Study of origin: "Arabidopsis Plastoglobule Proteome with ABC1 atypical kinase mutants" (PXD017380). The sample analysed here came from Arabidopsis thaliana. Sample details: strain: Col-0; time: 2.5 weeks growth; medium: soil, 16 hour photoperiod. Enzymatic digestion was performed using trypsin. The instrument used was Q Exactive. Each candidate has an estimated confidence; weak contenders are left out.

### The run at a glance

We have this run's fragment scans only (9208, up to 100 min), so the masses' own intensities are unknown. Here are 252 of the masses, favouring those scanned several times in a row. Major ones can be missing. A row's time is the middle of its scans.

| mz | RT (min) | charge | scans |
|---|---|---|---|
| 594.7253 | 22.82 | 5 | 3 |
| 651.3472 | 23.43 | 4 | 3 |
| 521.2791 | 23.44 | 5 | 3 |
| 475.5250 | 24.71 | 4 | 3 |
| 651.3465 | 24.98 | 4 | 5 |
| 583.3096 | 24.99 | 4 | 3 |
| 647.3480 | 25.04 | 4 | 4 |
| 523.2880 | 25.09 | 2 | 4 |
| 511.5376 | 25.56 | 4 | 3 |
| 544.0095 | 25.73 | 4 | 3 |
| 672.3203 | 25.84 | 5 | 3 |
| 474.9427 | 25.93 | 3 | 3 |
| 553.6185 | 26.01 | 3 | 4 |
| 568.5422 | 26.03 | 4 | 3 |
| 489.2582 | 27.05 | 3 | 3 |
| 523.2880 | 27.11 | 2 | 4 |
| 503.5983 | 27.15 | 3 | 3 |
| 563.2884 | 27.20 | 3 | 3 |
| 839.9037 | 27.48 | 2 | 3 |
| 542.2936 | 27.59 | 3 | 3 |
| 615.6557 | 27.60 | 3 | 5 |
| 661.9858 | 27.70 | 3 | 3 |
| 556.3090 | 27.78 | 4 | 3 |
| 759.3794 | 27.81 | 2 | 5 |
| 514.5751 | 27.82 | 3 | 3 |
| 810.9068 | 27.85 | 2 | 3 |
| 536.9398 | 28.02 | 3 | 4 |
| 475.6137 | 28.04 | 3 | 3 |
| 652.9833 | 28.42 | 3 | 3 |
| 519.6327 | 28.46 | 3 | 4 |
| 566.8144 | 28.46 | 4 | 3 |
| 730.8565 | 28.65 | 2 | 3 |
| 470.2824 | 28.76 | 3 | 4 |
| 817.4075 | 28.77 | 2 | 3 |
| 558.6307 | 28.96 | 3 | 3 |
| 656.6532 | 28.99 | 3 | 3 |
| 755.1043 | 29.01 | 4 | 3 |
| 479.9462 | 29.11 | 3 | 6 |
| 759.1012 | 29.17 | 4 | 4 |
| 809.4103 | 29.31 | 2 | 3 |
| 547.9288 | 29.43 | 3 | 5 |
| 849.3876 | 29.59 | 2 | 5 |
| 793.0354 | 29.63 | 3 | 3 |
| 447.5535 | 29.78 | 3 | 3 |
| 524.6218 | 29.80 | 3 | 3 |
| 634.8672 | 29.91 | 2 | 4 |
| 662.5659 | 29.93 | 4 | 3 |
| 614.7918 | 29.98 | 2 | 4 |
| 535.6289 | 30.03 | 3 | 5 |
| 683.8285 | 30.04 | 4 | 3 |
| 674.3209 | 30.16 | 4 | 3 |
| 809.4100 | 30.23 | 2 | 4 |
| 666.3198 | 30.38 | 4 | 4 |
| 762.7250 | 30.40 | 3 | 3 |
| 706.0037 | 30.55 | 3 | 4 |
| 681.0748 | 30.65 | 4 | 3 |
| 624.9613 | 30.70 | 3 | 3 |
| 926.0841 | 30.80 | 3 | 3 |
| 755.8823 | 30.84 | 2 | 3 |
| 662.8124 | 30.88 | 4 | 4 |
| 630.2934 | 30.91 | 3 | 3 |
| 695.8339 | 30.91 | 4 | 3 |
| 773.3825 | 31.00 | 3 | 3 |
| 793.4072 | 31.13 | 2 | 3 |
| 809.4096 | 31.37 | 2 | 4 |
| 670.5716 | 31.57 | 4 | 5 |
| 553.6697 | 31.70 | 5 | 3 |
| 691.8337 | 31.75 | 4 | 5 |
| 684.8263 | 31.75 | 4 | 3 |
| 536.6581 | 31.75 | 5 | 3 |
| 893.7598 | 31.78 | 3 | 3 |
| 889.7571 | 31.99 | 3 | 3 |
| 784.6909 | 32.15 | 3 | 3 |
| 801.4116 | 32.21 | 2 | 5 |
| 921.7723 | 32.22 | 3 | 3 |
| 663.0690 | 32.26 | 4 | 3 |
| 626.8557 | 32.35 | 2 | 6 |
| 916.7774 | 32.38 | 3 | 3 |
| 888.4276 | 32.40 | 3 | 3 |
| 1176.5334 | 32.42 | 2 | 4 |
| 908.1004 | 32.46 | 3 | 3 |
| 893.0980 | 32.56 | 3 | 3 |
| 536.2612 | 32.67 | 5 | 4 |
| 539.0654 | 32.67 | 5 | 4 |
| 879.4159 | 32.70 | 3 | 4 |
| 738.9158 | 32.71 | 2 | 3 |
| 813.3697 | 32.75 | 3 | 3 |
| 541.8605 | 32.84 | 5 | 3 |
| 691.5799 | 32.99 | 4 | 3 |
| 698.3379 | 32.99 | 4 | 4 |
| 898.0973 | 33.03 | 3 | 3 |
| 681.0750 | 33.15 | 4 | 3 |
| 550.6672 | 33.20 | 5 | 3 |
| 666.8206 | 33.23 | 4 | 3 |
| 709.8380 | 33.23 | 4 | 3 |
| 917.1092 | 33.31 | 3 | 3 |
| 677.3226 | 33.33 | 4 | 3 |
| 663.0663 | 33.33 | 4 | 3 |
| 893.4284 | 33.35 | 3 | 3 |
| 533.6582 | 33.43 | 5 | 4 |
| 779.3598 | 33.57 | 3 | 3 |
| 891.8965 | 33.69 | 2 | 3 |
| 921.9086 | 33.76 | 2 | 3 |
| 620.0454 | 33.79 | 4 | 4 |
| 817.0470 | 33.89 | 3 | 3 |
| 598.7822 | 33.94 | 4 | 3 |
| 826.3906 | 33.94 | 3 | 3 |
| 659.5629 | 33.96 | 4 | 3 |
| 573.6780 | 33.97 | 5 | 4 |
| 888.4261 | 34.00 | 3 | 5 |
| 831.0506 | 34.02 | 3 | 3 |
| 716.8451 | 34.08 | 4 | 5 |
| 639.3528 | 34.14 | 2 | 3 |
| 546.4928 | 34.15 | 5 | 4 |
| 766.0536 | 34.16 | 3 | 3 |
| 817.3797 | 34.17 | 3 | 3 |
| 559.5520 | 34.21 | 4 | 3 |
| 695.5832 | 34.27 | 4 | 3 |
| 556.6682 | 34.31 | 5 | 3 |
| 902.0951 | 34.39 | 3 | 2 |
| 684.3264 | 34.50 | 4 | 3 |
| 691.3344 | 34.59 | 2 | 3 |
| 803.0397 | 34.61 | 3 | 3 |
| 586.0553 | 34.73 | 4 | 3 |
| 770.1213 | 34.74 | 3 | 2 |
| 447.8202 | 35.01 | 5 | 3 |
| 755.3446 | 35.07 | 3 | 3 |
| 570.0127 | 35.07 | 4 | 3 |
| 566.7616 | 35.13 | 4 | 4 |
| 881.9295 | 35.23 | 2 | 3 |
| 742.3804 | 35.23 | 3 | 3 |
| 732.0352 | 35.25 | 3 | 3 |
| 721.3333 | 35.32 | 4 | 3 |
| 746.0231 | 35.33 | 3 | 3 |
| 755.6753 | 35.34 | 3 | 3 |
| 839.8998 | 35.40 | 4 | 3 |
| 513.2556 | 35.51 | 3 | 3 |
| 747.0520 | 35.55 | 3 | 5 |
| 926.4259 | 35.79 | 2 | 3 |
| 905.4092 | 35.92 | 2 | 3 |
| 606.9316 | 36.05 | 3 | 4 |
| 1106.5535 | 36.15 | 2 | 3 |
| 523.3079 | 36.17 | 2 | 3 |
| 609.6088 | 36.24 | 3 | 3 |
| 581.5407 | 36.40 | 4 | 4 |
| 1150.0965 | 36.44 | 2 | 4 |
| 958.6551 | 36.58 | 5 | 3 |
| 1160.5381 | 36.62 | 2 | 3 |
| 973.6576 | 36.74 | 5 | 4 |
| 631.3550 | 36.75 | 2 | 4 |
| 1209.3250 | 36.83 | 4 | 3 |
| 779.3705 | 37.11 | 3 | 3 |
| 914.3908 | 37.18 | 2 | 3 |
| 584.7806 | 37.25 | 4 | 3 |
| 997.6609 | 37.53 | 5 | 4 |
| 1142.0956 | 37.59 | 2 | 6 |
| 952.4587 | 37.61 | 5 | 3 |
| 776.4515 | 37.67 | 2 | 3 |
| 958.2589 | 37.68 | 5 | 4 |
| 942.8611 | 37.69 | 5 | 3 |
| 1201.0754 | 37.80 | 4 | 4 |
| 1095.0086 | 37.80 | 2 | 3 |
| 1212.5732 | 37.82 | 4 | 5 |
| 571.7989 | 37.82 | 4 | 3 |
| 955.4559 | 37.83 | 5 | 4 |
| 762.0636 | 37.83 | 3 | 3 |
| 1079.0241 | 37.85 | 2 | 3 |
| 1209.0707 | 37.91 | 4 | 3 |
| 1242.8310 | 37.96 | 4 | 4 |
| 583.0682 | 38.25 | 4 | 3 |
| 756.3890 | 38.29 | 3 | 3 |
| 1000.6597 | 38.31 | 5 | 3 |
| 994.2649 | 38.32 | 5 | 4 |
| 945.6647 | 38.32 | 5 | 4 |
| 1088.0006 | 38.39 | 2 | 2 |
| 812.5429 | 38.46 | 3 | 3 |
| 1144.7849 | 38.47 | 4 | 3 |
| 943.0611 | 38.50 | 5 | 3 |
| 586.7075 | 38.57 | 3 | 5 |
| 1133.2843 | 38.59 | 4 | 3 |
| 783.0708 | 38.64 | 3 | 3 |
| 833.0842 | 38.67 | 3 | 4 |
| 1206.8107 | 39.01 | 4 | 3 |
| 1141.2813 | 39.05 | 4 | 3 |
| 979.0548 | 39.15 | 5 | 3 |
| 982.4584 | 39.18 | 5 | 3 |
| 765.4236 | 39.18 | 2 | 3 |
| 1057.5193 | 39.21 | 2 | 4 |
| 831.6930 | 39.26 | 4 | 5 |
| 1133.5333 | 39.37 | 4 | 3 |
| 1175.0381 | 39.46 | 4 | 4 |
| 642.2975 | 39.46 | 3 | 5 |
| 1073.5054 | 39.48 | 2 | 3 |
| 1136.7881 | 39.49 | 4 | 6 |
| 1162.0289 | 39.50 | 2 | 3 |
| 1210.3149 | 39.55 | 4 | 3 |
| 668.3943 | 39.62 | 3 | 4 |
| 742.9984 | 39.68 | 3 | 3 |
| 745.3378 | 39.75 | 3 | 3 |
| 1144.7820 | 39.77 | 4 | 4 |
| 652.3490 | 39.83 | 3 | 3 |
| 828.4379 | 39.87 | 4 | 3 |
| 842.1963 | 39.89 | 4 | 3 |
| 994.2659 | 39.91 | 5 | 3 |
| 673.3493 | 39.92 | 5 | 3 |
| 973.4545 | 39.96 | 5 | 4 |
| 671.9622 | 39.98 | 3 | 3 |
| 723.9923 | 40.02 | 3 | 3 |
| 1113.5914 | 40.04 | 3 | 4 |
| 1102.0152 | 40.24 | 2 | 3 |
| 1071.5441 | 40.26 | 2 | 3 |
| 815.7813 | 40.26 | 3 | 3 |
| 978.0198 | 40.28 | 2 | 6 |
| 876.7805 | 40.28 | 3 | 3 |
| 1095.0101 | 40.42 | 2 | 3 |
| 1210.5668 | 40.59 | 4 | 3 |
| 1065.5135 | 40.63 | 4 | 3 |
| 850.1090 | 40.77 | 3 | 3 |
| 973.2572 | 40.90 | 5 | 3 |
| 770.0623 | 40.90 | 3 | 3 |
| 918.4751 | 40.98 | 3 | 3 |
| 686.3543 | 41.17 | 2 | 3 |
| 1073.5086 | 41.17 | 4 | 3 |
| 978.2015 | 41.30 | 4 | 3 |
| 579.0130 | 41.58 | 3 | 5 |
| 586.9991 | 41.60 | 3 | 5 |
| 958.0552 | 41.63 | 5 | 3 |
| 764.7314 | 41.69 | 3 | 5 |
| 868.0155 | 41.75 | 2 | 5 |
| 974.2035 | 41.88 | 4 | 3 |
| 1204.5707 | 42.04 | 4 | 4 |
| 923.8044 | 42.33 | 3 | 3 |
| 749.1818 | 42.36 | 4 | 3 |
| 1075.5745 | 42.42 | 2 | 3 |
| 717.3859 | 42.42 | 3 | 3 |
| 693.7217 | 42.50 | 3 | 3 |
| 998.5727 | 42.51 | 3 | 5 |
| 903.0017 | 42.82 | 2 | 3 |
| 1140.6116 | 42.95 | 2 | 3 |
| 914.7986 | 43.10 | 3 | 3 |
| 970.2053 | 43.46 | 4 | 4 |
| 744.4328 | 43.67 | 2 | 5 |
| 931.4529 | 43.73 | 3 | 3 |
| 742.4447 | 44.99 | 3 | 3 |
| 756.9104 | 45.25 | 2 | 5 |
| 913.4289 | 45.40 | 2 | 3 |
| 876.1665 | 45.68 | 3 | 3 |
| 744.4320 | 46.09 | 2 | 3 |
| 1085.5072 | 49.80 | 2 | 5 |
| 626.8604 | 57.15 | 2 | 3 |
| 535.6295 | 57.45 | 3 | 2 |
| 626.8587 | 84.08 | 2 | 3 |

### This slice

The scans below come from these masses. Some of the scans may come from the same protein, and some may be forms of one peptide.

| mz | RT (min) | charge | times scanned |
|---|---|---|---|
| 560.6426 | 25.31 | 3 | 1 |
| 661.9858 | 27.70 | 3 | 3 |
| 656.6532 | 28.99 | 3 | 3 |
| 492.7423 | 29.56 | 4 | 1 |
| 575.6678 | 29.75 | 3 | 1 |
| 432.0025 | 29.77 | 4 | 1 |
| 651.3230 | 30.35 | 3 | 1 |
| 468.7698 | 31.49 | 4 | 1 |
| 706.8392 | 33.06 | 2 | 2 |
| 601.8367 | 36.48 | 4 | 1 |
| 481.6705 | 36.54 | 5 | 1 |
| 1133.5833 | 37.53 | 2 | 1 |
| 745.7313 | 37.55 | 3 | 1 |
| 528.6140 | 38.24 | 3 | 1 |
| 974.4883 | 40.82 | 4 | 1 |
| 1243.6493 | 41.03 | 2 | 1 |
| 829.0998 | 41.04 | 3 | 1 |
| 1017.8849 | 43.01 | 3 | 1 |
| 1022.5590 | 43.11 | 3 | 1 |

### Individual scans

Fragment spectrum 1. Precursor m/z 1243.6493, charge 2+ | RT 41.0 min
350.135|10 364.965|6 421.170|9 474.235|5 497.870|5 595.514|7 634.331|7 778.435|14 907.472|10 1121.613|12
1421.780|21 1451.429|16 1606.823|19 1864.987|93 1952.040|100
Ions assigned:
ion	m/z
y(19)	1952.040
y(18)	1864.987
y(8)	778.435
y(11)	1121.613
y(9)	907.472
b(3)	350.135
b(4)	421.170
Putative peptide: YDAAISPSFIEGLTLEGPIGHAAR selected as M+1
Conf.: 0.90

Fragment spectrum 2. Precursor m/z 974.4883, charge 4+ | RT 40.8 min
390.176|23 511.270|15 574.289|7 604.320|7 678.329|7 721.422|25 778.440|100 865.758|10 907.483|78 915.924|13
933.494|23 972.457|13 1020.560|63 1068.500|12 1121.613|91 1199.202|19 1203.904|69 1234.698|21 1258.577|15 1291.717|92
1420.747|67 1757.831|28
Ions assigned:
ion	m/z
y(8)	778.440
y(13)	1291.717
y(11)	1121.613
y(9)	907.483
y(14)	1420.747
y(10)	1020.560
y(7)	721.422
b(3)	390.176
y(12)	1234.698
y(5)	511.270
b(16)(2+)	915.924
b(17)(2+)	972.457
internal PSFIE	574.289
Putative peptide: FQNLGEM[+15.9949]M[+15.9949]TLGRYDAAISPSFIEGLTLEGPIGHAAR
Conf.: 0.90

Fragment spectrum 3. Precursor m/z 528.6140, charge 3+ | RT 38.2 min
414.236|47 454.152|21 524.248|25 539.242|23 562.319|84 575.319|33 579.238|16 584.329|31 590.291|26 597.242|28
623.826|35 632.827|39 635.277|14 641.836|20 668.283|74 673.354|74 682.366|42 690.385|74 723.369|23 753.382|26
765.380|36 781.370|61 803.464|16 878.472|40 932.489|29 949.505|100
Ions assigned:
ion	m/z
y(5)	562.319
y(6)-NH3	673.354
y(6)	690.385
b(7)	668.283
b(8)	781.370
b(6)	597.242
b(6)-H2O	579.238
y(7)	803.464
Putative peptide: SAVDSIALLQSNLTK with an aluminium ion in place of three protons (+23.958 Da) (unlocalised)
Conf.: 0.40

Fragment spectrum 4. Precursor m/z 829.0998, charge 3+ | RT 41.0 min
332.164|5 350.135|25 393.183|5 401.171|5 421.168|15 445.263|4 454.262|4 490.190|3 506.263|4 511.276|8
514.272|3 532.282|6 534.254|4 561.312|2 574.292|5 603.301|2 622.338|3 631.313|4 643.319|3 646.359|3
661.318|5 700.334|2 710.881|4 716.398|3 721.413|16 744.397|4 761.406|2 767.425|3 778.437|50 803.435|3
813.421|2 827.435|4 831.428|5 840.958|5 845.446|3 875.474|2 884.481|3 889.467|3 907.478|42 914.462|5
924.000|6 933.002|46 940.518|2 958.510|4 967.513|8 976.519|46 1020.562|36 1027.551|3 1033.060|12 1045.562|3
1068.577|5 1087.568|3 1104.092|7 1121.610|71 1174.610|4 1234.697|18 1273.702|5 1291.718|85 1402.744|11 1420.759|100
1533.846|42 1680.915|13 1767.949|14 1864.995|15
Compared with scan 2, the neutral mass is about 1409.65 Da lighter. The peaks in common include scan 2's y(7), y(8), y(9), y(10), y(11), y(12), y(13) and y(14).
Ions assigned:
ion	m/z
y(14)	1420.759
y(13)	1291.718
y(11)	1121.610
y(8)	778.437
y(18)(2+)	933.002
y(19)(2+)	976.519
y(15)	1533.846
y(9)	907.478
y(10)	1020.562
b(3)	350.135
y(12)	1234.697
y(7)	721.413
y(18)	1864.995
b(4)	421.168
y(17)	1767.949
y(16)	1680.915
y(20)(2+)	1033.060
y(14)-H2O	1402.744
y(5)	511.276
y(19)-H2O(2+)	967.513
y(22)(2+)	1104.092
y(18)-H2O(2+)	924.000
y(21)(2+)	1068.577
internal PSFIE	574.292
y(13)-H2O	1273.702
internal PSF	332.164
y(16)(2+)	840.958
y(14)(2+)	710.881
a(5)	506.263
internal PSFIEG	631.313
b(5)	534.254
y(15)(2+)	767.425
y(17)(2+)	884.481
y(9)-H2O	889.467
y(13)(2+)	646.359
y(8)-NH3	761.406
b(7)-H2O	700.334
y(17)-H2O(2+)	875.474
y(11)(2+)	561.312
Putative peptide: YDAAISPSFIEGLTLEGPIGHAAR
Conf.: 0.99

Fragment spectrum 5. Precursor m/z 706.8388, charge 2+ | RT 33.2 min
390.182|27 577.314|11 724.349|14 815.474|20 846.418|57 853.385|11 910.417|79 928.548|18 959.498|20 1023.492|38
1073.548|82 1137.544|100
Ions assigned:
ion	m/z
y(10)	1137.544
y(10)-CH4SO	1073.548
y(8)	910.417
y(8)-CH4SO	846.418
y(9)	1023.492
b(3)	390.182
y(9)-CH4SO	959.498
y(6)	724.349
y(7)	853.385
y(5)	577.314
Putative peptide: FQNLGEM[+15.9949]MTLGR
Conf.: 0.90
Other contenders: FQNLGEMM[+15.9949]TLGR (0.05)
The peaks do not settle the modification site.

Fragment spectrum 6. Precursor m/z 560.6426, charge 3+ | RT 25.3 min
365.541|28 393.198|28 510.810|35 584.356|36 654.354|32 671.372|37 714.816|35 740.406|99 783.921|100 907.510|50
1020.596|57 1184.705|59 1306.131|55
Ions assigned:
ion	m/z
y(15)(2+)	783.921
y(14)(2+)	740.406
y(9)	1020.596
y(8)	907.510
y(5)	584.356
y(9)(2+)	510.810
Putative peptide: LSDGSSIISVHPRPSK
Conf.: 0.90

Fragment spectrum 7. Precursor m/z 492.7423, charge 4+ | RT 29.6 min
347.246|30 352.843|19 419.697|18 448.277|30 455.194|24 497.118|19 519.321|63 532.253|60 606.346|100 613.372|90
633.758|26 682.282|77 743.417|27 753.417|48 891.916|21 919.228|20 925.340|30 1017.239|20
Ions assigned:
ion	m/z
y(6)	606.346
y(5)	519.321
y(7)	753.417
y(4)	448.277
b(7)(2+)	419.697
Putative peptide: MTPHDKQVMM[+15.9949]FSATLSK
Conf.: 0.45
Other contenders: MTPHDKQVM[+15.9949]MFSATLSK (0.40); M[+15.9949]TPHDKQVMMFSATLSK (0.05)
The peaks do not settle the modification site.

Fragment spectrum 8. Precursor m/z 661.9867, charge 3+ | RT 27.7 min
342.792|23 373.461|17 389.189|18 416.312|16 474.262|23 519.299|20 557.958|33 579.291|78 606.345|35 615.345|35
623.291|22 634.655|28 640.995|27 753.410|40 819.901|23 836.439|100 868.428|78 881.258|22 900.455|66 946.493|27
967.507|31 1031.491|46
Ions assigned:
ion	m/z
y(15)(2+)	868.428
y(15)(3+)	579.291
y(8)	900.455
y(9)	1031.491
y(7)	753.410
y(6)	606.345
y(14)(2+)	819.901
Putative peptide: M[+15.9949]TPHDKQVMM[+15.9949]FSATLSK
Conf.: 0.80
Other contenders: M[+15.9949]TPHDKQVM[+15.9949]MFSATLSK (0.10)
The peaks do not settle the modification site.

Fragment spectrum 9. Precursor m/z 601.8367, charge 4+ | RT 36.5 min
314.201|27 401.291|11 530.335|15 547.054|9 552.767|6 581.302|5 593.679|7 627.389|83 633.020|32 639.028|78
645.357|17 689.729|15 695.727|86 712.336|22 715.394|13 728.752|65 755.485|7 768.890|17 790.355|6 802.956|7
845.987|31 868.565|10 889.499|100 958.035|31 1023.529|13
Ions assigned:
ion	m/z
y(15)(2+)	889.499
y(18)(3+)	695.727
y(5)	627.389
y(16)(3+)	639.028
y(19)(3+)	728.752
y(14)(2+)	845.987
y(16)(2+)	958.035
y(5)(2+)	314.201
b(13)(2+)	712.336
b(14)(2+)	768.890
y(4)	530.335
y(3)	401.291
y(7)	868.565
y(6)	755.485
b(11)(2+)	581.302
Putative peptide: GYVGIHSSGFRDFLLKPELLR
Conf.: 0.99

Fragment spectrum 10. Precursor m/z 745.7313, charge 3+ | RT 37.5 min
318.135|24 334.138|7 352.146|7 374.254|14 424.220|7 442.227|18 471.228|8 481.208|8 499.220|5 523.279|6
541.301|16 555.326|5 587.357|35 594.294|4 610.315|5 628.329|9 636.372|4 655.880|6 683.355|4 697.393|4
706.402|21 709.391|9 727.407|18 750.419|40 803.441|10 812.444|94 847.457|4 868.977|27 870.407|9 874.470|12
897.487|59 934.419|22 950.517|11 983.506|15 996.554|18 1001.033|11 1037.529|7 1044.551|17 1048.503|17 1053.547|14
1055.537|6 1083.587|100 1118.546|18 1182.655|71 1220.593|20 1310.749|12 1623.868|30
Ions assigned:
ion	m/z
y(10)	1083.587
y(15)(2+)	812.444
y(11)	1182.655
y(8)	897.487
y(7)	750.419
y(6)	587.357
y(15)	1623.868
y(16)(2+)	868.977
y(13)(2+)	706.402
y(9)	996.554
internal PDTK	442.227
y(19)(2+)	1044.551
internal PDTKV	541.301
y(12)	1310.749
y(18)(2+)	1001.033
y(17)(2+)	950.517
y(15)-H2O(2+)	803.441
internal PDTKVS	628.329
b(4)-H2O	481.208
a(4)	471.228
y(12)(2+)	655.880
b(4)	499.220
y(13)-H2O(2+)	697.393
b(5)-H2O	594.294
Putative peptide: FSTYLPDTKVSVFYGGVNIK
Conf.: 0.99

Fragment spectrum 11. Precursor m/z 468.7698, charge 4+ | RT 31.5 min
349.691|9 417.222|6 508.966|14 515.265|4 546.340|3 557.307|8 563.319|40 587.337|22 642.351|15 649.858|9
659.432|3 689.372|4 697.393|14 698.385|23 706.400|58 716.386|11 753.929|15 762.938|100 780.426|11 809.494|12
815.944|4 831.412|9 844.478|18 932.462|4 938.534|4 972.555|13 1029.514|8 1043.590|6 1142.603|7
Ions assigned:
ion	m/z
y(12)(2+)	762.938
y(11)(2+)	706.400
y(13)(3+)	563.319
y(5)-H2O	698.385
y(4)	587.337
y(13)(2+)	844.478
y(12)-H2O(2+)	753.929
y(12)(3+)	508.966
y(11)-H2O(2+)	697.393
y(5)	716.386
y(10)(2+)	649.858
y(5)-H2O(2+)	349.691
y(6)	831.412
y(8)	1029.514
y(9)	1142.603
y(8)(2+)	515.265
y(7)	932.462
internal YLIR	546.340
Putative peptide: LAYLIRLPTDEHRFK
Conf.: 0.99

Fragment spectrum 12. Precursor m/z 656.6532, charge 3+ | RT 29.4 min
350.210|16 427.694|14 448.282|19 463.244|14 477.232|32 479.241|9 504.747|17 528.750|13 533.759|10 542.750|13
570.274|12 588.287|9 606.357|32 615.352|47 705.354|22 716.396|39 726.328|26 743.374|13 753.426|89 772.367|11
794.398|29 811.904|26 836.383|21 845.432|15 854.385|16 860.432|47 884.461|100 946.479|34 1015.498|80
Ions assigned:
ion	m/z
y(8)	884.461
y(7)	753.426
y(9)	1015.498
y(15)(2+)	860.432
b(8)(2+)	477.232
y(6)	606.357
y(14)(2+)	811.904
b(6)	726.328
b(7)-H2O	836.383
y(4)	448.282
b(7)	854.385
b(7)(2+)	427.694
b(9)(2+)	542.750
y(13)(2+)	743.374
Putative peptide: M[+15.9949]TPHDKQVMMFSATLSK
Conf.: 0.99

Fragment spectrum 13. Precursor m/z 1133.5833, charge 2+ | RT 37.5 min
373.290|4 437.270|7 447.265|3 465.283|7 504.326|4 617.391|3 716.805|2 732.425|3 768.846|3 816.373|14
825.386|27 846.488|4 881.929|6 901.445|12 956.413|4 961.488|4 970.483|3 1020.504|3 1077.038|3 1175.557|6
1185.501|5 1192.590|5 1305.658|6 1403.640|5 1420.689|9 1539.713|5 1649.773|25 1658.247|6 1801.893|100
Ions assigned:
ion	m/z
y(16)	1801.893
b(15)(2+)	825.386
b(15)	1649.773
b(15)-H2O(2+)	816.373
y(16)(2+)	901.445
b(13)	1420.689
b(4)	465.283
b(11)-NH3	1175.557
b(12)	1305.658
b(16)(2+)	881.929
b(11)	1192.590
b(13)-NH3	1403.640
y(8)	961.488
y(3)	373.290
y(4)	504.326
y(7)	846.488
b(4)-H2O	447.265
y(19)(2+)	1077.038
y(18)(2+)	1020.504
y(6)	732.425
Putative peptide: IITHPN[-17.0265]FNGNTLDNDIMLIK
Conf.: 0.10
Other contenders: IITHPNFN[-17.0265]GNTLDNDIMLIK (0.10); IITHPNFNGN[-17.0265]TLDNDIMLIK (0.10)
The peaks do not settle the modification site.

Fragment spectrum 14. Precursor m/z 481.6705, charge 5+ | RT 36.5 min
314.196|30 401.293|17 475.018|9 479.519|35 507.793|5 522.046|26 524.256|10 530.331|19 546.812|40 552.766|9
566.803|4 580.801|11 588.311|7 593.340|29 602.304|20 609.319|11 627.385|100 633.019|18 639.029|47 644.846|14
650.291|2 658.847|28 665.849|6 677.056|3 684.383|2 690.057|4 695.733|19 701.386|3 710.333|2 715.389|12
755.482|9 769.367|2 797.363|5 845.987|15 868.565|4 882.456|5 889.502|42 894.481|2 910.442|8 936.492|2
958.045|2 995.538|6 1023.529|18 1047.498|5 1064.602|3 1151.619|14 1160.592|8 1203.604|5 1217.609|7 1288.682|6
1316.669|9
The same neutral mass as scan 9, in a different charge state and at about the same time. Recurring here: that scan's y(5)(2+), y(6), y(7), y(14)(2+), y(15)(2+), y(16)(2+), y(16)(3+) and y(18)(3+).
Ions assigned:
ion	m/z
y(5)	627.385
y(16)(3+)	639.029
y(15)(2+)	889.502
y(5)(2+)	314.196
y(15)(3+)	593.340
y(4)	530.331
y(18)(3+)	695.733
y(3)	401.293
y(14)(2+)	845.987
b(6)-H2O	609.319
y(6)	755.482
y(7)	868.565
y(16)(2+)	958.045
Putative peptide: GYVGIHSSGFRDFLLKPELLR
Conf.: 0.90

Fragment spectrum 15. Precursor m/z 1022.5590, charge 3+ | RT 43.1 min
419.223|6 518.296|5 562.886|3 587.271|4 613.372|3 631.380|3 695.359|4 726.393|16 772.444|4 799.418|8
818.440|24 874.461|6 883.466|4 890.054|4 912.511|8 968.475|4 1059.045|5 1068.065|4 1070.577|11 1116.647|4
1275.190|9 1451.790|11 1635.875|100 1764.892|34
Ions assigned:
ion	m/z
y(15)	1635.875
y(16)	1764.892
y(15)(2+)	818.440
y(13)(2+)	726.393
y(9)	1070.577
y(13)	1451.790
y(6)	799.418
y(7)	912.511
b(4)	419.223
y(19)-NH3(2+)	1059.045
b(5)	518.296
y(4)	587.271
b(6)	631.380
b(6)-H2O	613.372
Putative peptide: TAVFVLSTLQQIEPSPGQVSALVLC[+57.0215]HTR[+14.0157]
Conf.: 0.40

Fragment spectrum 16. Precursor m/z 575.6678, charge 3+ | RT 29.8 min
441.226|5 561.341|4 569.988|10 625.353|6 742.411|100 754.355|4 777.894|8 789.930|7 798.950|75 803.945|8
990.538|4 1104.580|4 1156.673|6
Ions assigned:
ion	m/z
y(12)(2+)	742.411
y(13)(2+)	798.950
precursor-NH3(3+)	569.988
y(10)(2+)	625.353
y(3)	441.226
y(6)	754.355
Putative peptide: KLAYLIRLPTDEHR
Conf.: 0.90

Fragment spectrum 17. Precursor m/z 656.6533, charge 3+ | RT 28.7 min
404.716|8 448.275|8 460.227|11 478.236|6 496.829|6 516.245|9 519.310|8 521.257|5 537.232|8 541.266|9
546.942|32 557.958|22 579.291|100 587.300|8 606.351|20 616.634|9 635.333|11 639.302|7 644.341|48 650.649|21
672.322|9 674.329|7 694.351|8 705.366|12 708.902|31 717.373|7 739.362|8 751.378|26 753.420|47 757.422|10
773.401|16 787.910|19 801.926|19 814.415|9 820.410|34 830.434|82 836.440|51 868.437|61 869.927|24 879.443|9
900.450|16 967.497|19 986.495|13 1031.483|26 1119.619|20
Same precursor as scan 12. A modification may sit on another residue here, which would move the fragments between the two sites. The peaks in common include that scan's y(4), y(6) and y(7).
Ions assigned:
ion	m/z
y(15)(3+)	579.291
y(15)(2+)	868.437
y(7)	753.420
y(14)(3+)	546.942
y(9)	1031.483
y(13)(2+)	751.378
precursor-H2O(3+)	650.649
y(6)	606.351
y(9)-CH4SO	967.497
y(8)	900.450
internal PHDKQV	705.366
b(8)-H2O(2+)	460.227
y(9)(2+)	516.245
y(5)	519.310
y(4)	448.275
Putative peptide: MTPHDKQVMM[+15.9949]FSATLSK
Conf.: 0.95

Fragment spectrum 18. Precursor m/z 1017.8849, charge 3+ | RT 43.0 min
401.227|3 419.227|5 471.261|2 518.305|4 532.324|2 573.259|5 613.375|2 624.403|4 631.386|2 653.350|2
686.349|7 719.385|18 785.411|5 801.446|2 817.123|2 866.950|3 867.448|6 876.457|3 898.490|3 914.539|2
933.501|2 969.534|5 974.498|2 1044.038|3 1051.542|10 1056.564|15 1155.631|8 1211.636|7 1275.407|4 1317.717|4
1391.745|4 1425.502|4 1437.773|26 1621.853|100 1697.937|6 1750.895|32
Ions assigned:
ion	m/z
y(15)	1621.853
y(16)	1750.895
y(13)	1437.773
y(13)(2+)	719.385
y(9)	1056.564
y(19)-H2O(2+)	1051.542
y(10)	1155.631
y(5)	686.349
y(16)-NH3(2+)	867.448
y(8)	969.534
y(6)	785.411
b(4)	419.227
y(4)	573.259
b(5)	518.305
y(7)	898.490
y(16)-H2O(2+)	866.950
b(8)-H2O	801.446
b(6)-H2O	613.375
b(9)-H2O	914.539
b(6)	631.386
internal TLQQ	471.261
Putative peptide: TAVFVLSTLQQIEPSPGQVSALVLC[+57.0215]HTR
Conf.: 0.90

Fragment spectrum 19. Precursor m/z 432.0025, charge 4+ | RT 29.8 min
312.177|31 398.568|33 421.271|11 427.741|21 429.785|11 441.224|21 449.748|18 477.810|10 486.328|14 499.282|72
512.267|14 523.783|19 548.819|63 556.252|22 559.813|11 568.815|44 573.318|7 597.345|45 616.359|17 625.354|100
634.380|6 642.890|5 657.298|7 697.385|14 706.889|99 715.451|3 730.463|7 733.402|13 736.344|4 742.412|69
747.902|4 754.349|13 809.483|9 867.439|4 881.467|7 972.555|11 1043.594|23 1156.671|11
Same neutral mass as scan 16, in a different charge state and at about the same time. The peaks in common include scan 16's y(3), y(6), y(10)(2+) and y(12)(2+).
Ions assigned:
ion	m/z
y(10)(2+)	625.354
y(11)(2+)	706.889
y(12)(2+)	742.412
y(9)(2+)	568.815
y(2)	312.177
y(4)	556.252
y(3)	441.224
precursor-NH3(4+)	427.741
y(10)-H2O(2+)	616.359
b(8)(2+)	486.328
y(8)(2+)	512.267
y(12)-H2O(2+)	733.402
y(6)	754.349
b(7)(2+)	429.785
b(7)-NH3(2+)	421.271
y(9)-H2O(2+)	559.813
b(8)-NH3(2+)	477.810
y(5)	657.298
b(11)-NH3(2+)	634.380
b(11)(2+)	642.890
y(7)	867.439
y(6)-H2O	736.344
Putative peptide: KLAYLIRLPTDEHR
Conf.: 0.99

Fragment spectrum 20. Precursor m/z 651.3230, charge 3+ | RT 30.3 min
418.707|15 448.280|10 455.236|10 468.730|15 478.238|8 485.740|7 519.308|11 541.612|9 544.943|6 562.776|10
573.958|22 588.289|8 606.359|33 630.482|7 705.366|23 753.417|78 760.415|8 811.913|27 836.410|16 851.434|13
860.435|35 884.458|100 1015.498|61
Against scan 12, the neutral mass is about 15.99 Da lighter. Shared peaks include that scan's y(4), y(7), y(8), y(9), y(14)(2+) and y(15)(2+).
Ions assigned:
ion	m/z
y(8)	884.458
y(7)	753.417
y(9)	1015.498
y(15)(2+)	860.435
y(14)(2+)	811.913
internal PHDKQV	705.366
y(15)(3+)	573.958
y(15)-H2O(2+)	851.434
y(4)	448.280
y(14)(3+)	541.612
Putative peptide: MTPHDKQVMMFSATLSK
Conf.: 0.90

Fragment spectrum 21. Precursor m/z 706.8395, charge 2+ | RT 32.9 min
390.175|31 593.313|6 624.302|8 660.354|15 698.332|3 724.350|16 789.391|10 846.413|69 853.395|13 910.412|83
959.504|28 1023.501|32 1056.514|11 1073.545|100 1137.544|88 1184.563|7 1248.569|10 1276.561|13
The same precursor as scan 5 and at about the same time. A modification may sit on another residue here, which would move the fragments between the two sites. Recurring here: that scan's b(3), y(6), y(7), y(8), y(9) and y(10).
Ions assigned:
ion	m/z
y(10)-CH4SO	1073.545
y(10)	1137.544
y(8)	910.412
y(8)-CH4SO	846.413
y(9)	1023.501
b(3)	390.175
y(9)-CH4SO	959.504
y(6)	724.350
y(6)-CH4SO	660.354
y(7)	853.395
y(7)-CH4SO	789.391
y(11)-NH3	1248.569
y(11)-H2O(2+)	624.302
y(5)	593.313
precursor-NH3(2+)	698.332
Putative peptide: FQNLGEMM[+15.9949]TLGR
Conf.: 0.90
Other contenders: FQNLGEM[+15.9949]MTLGR (0.05)
The peaks do not settle the modification site.

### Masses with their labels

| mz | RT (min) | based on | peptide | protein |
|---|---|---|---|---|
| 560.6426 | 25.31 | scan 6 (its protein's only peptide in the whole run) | LSDGSSIISVHPRPSK | CCD1 (rests on one peptide) |
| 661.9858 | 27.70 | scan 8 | M[+15.9949]TPHDKQVMM[+15.9949]FSATLSK (site uncertain) | RH56 |
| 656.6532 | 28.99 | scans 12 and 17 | M[+15.9949]TPHDKQVMMFSATLSK | RH56 |
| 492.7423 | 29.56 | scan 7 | MTPHDKQVMM[+15.9949]FSATLSK (site uncertain) | RH56 |
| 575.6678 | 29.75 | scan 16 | KLAYLIRLPTDEHR | NDC1 |
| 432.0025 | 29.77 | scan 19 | KLAYLIRLPTDEHR | NDC1 |
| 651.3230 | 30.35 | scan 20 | MTPHDKQVMMFSATLSK | RH56 |
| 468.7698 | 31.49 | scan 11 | LAYLIRLPTDEHRFK | NDC1 |
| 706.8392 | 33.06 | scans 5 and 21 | FQNLGEM[+15.9949]MTLGR (site uncertain) | NDC1 |
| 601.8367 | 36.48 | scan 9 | GYVGIHSSGFRDFLLKPELLR | RH56 |
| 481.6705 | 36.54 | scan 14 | GYVGIHSSGFRDFLLKPELLR | RH56 |
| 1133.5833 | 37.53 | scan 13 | IITHPN[-17.0265]FNGNTLDNDIMLIK (only a guess) | Trypsin (P00761) of Sus scrofa, a contaminant, if the peptide is right |
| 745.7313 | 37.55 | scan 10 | FSTYLPDTKVSVFYGGVNIK | RH56 |
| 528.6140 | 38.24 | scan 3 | SAVDSIALLQSNLTK + an aluminium ion in place of three protons (+23.958 Da) (site open) (only a guess) | NDC1, if the peptide is right |
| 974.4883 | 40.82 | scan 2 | FQNLGEM[+15.9949]M[+15.9949]TLGRYDAAISPSFIEGLTLEGPIGHAAR | NDC1 |
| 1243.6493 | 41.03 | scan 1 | YDAAISPSFIEGLTLEGPIGHAAR selected as M+1 | NDC1 |
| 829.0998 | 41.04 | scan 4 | YDAAISPSFIEGLTLEGPIGHAAR | NDC1 |
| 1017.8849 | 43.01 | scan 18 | TAVFVLSTLQQIEPSPGQVSALVLC[+57.0215]HTR | RH56 |
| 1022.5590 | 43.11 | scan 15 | TAVFVLSTLQQIEPSPGQVSALVLC[+57.0215]HTR[+14.0157] (only a guess) | RH56, if the peptide is right |

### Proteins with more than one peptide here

- Scans 1, 2, 4, 5, 11, 16, 19 and 21: 5 peptides of Alternative NAD(P)H-ubiquinone oxidoreductase C1, chloroplastic/mitochondrial (NDC1, Q8GXR9). These scans cover residues 440-491 of its 519 residues. Scan 3 may belong here too.
- Scans 7, 8, 9, 10, 12, 14, 17, 18 and 20: 4 peptides of DEAD-box ATP-dependent RNA helicase 56 (RH56, Q9LFN6). These scans cover residues 39-59, 97-124, 137-156 and 218-234 of its 427 residues. Scan 15 may belong here too.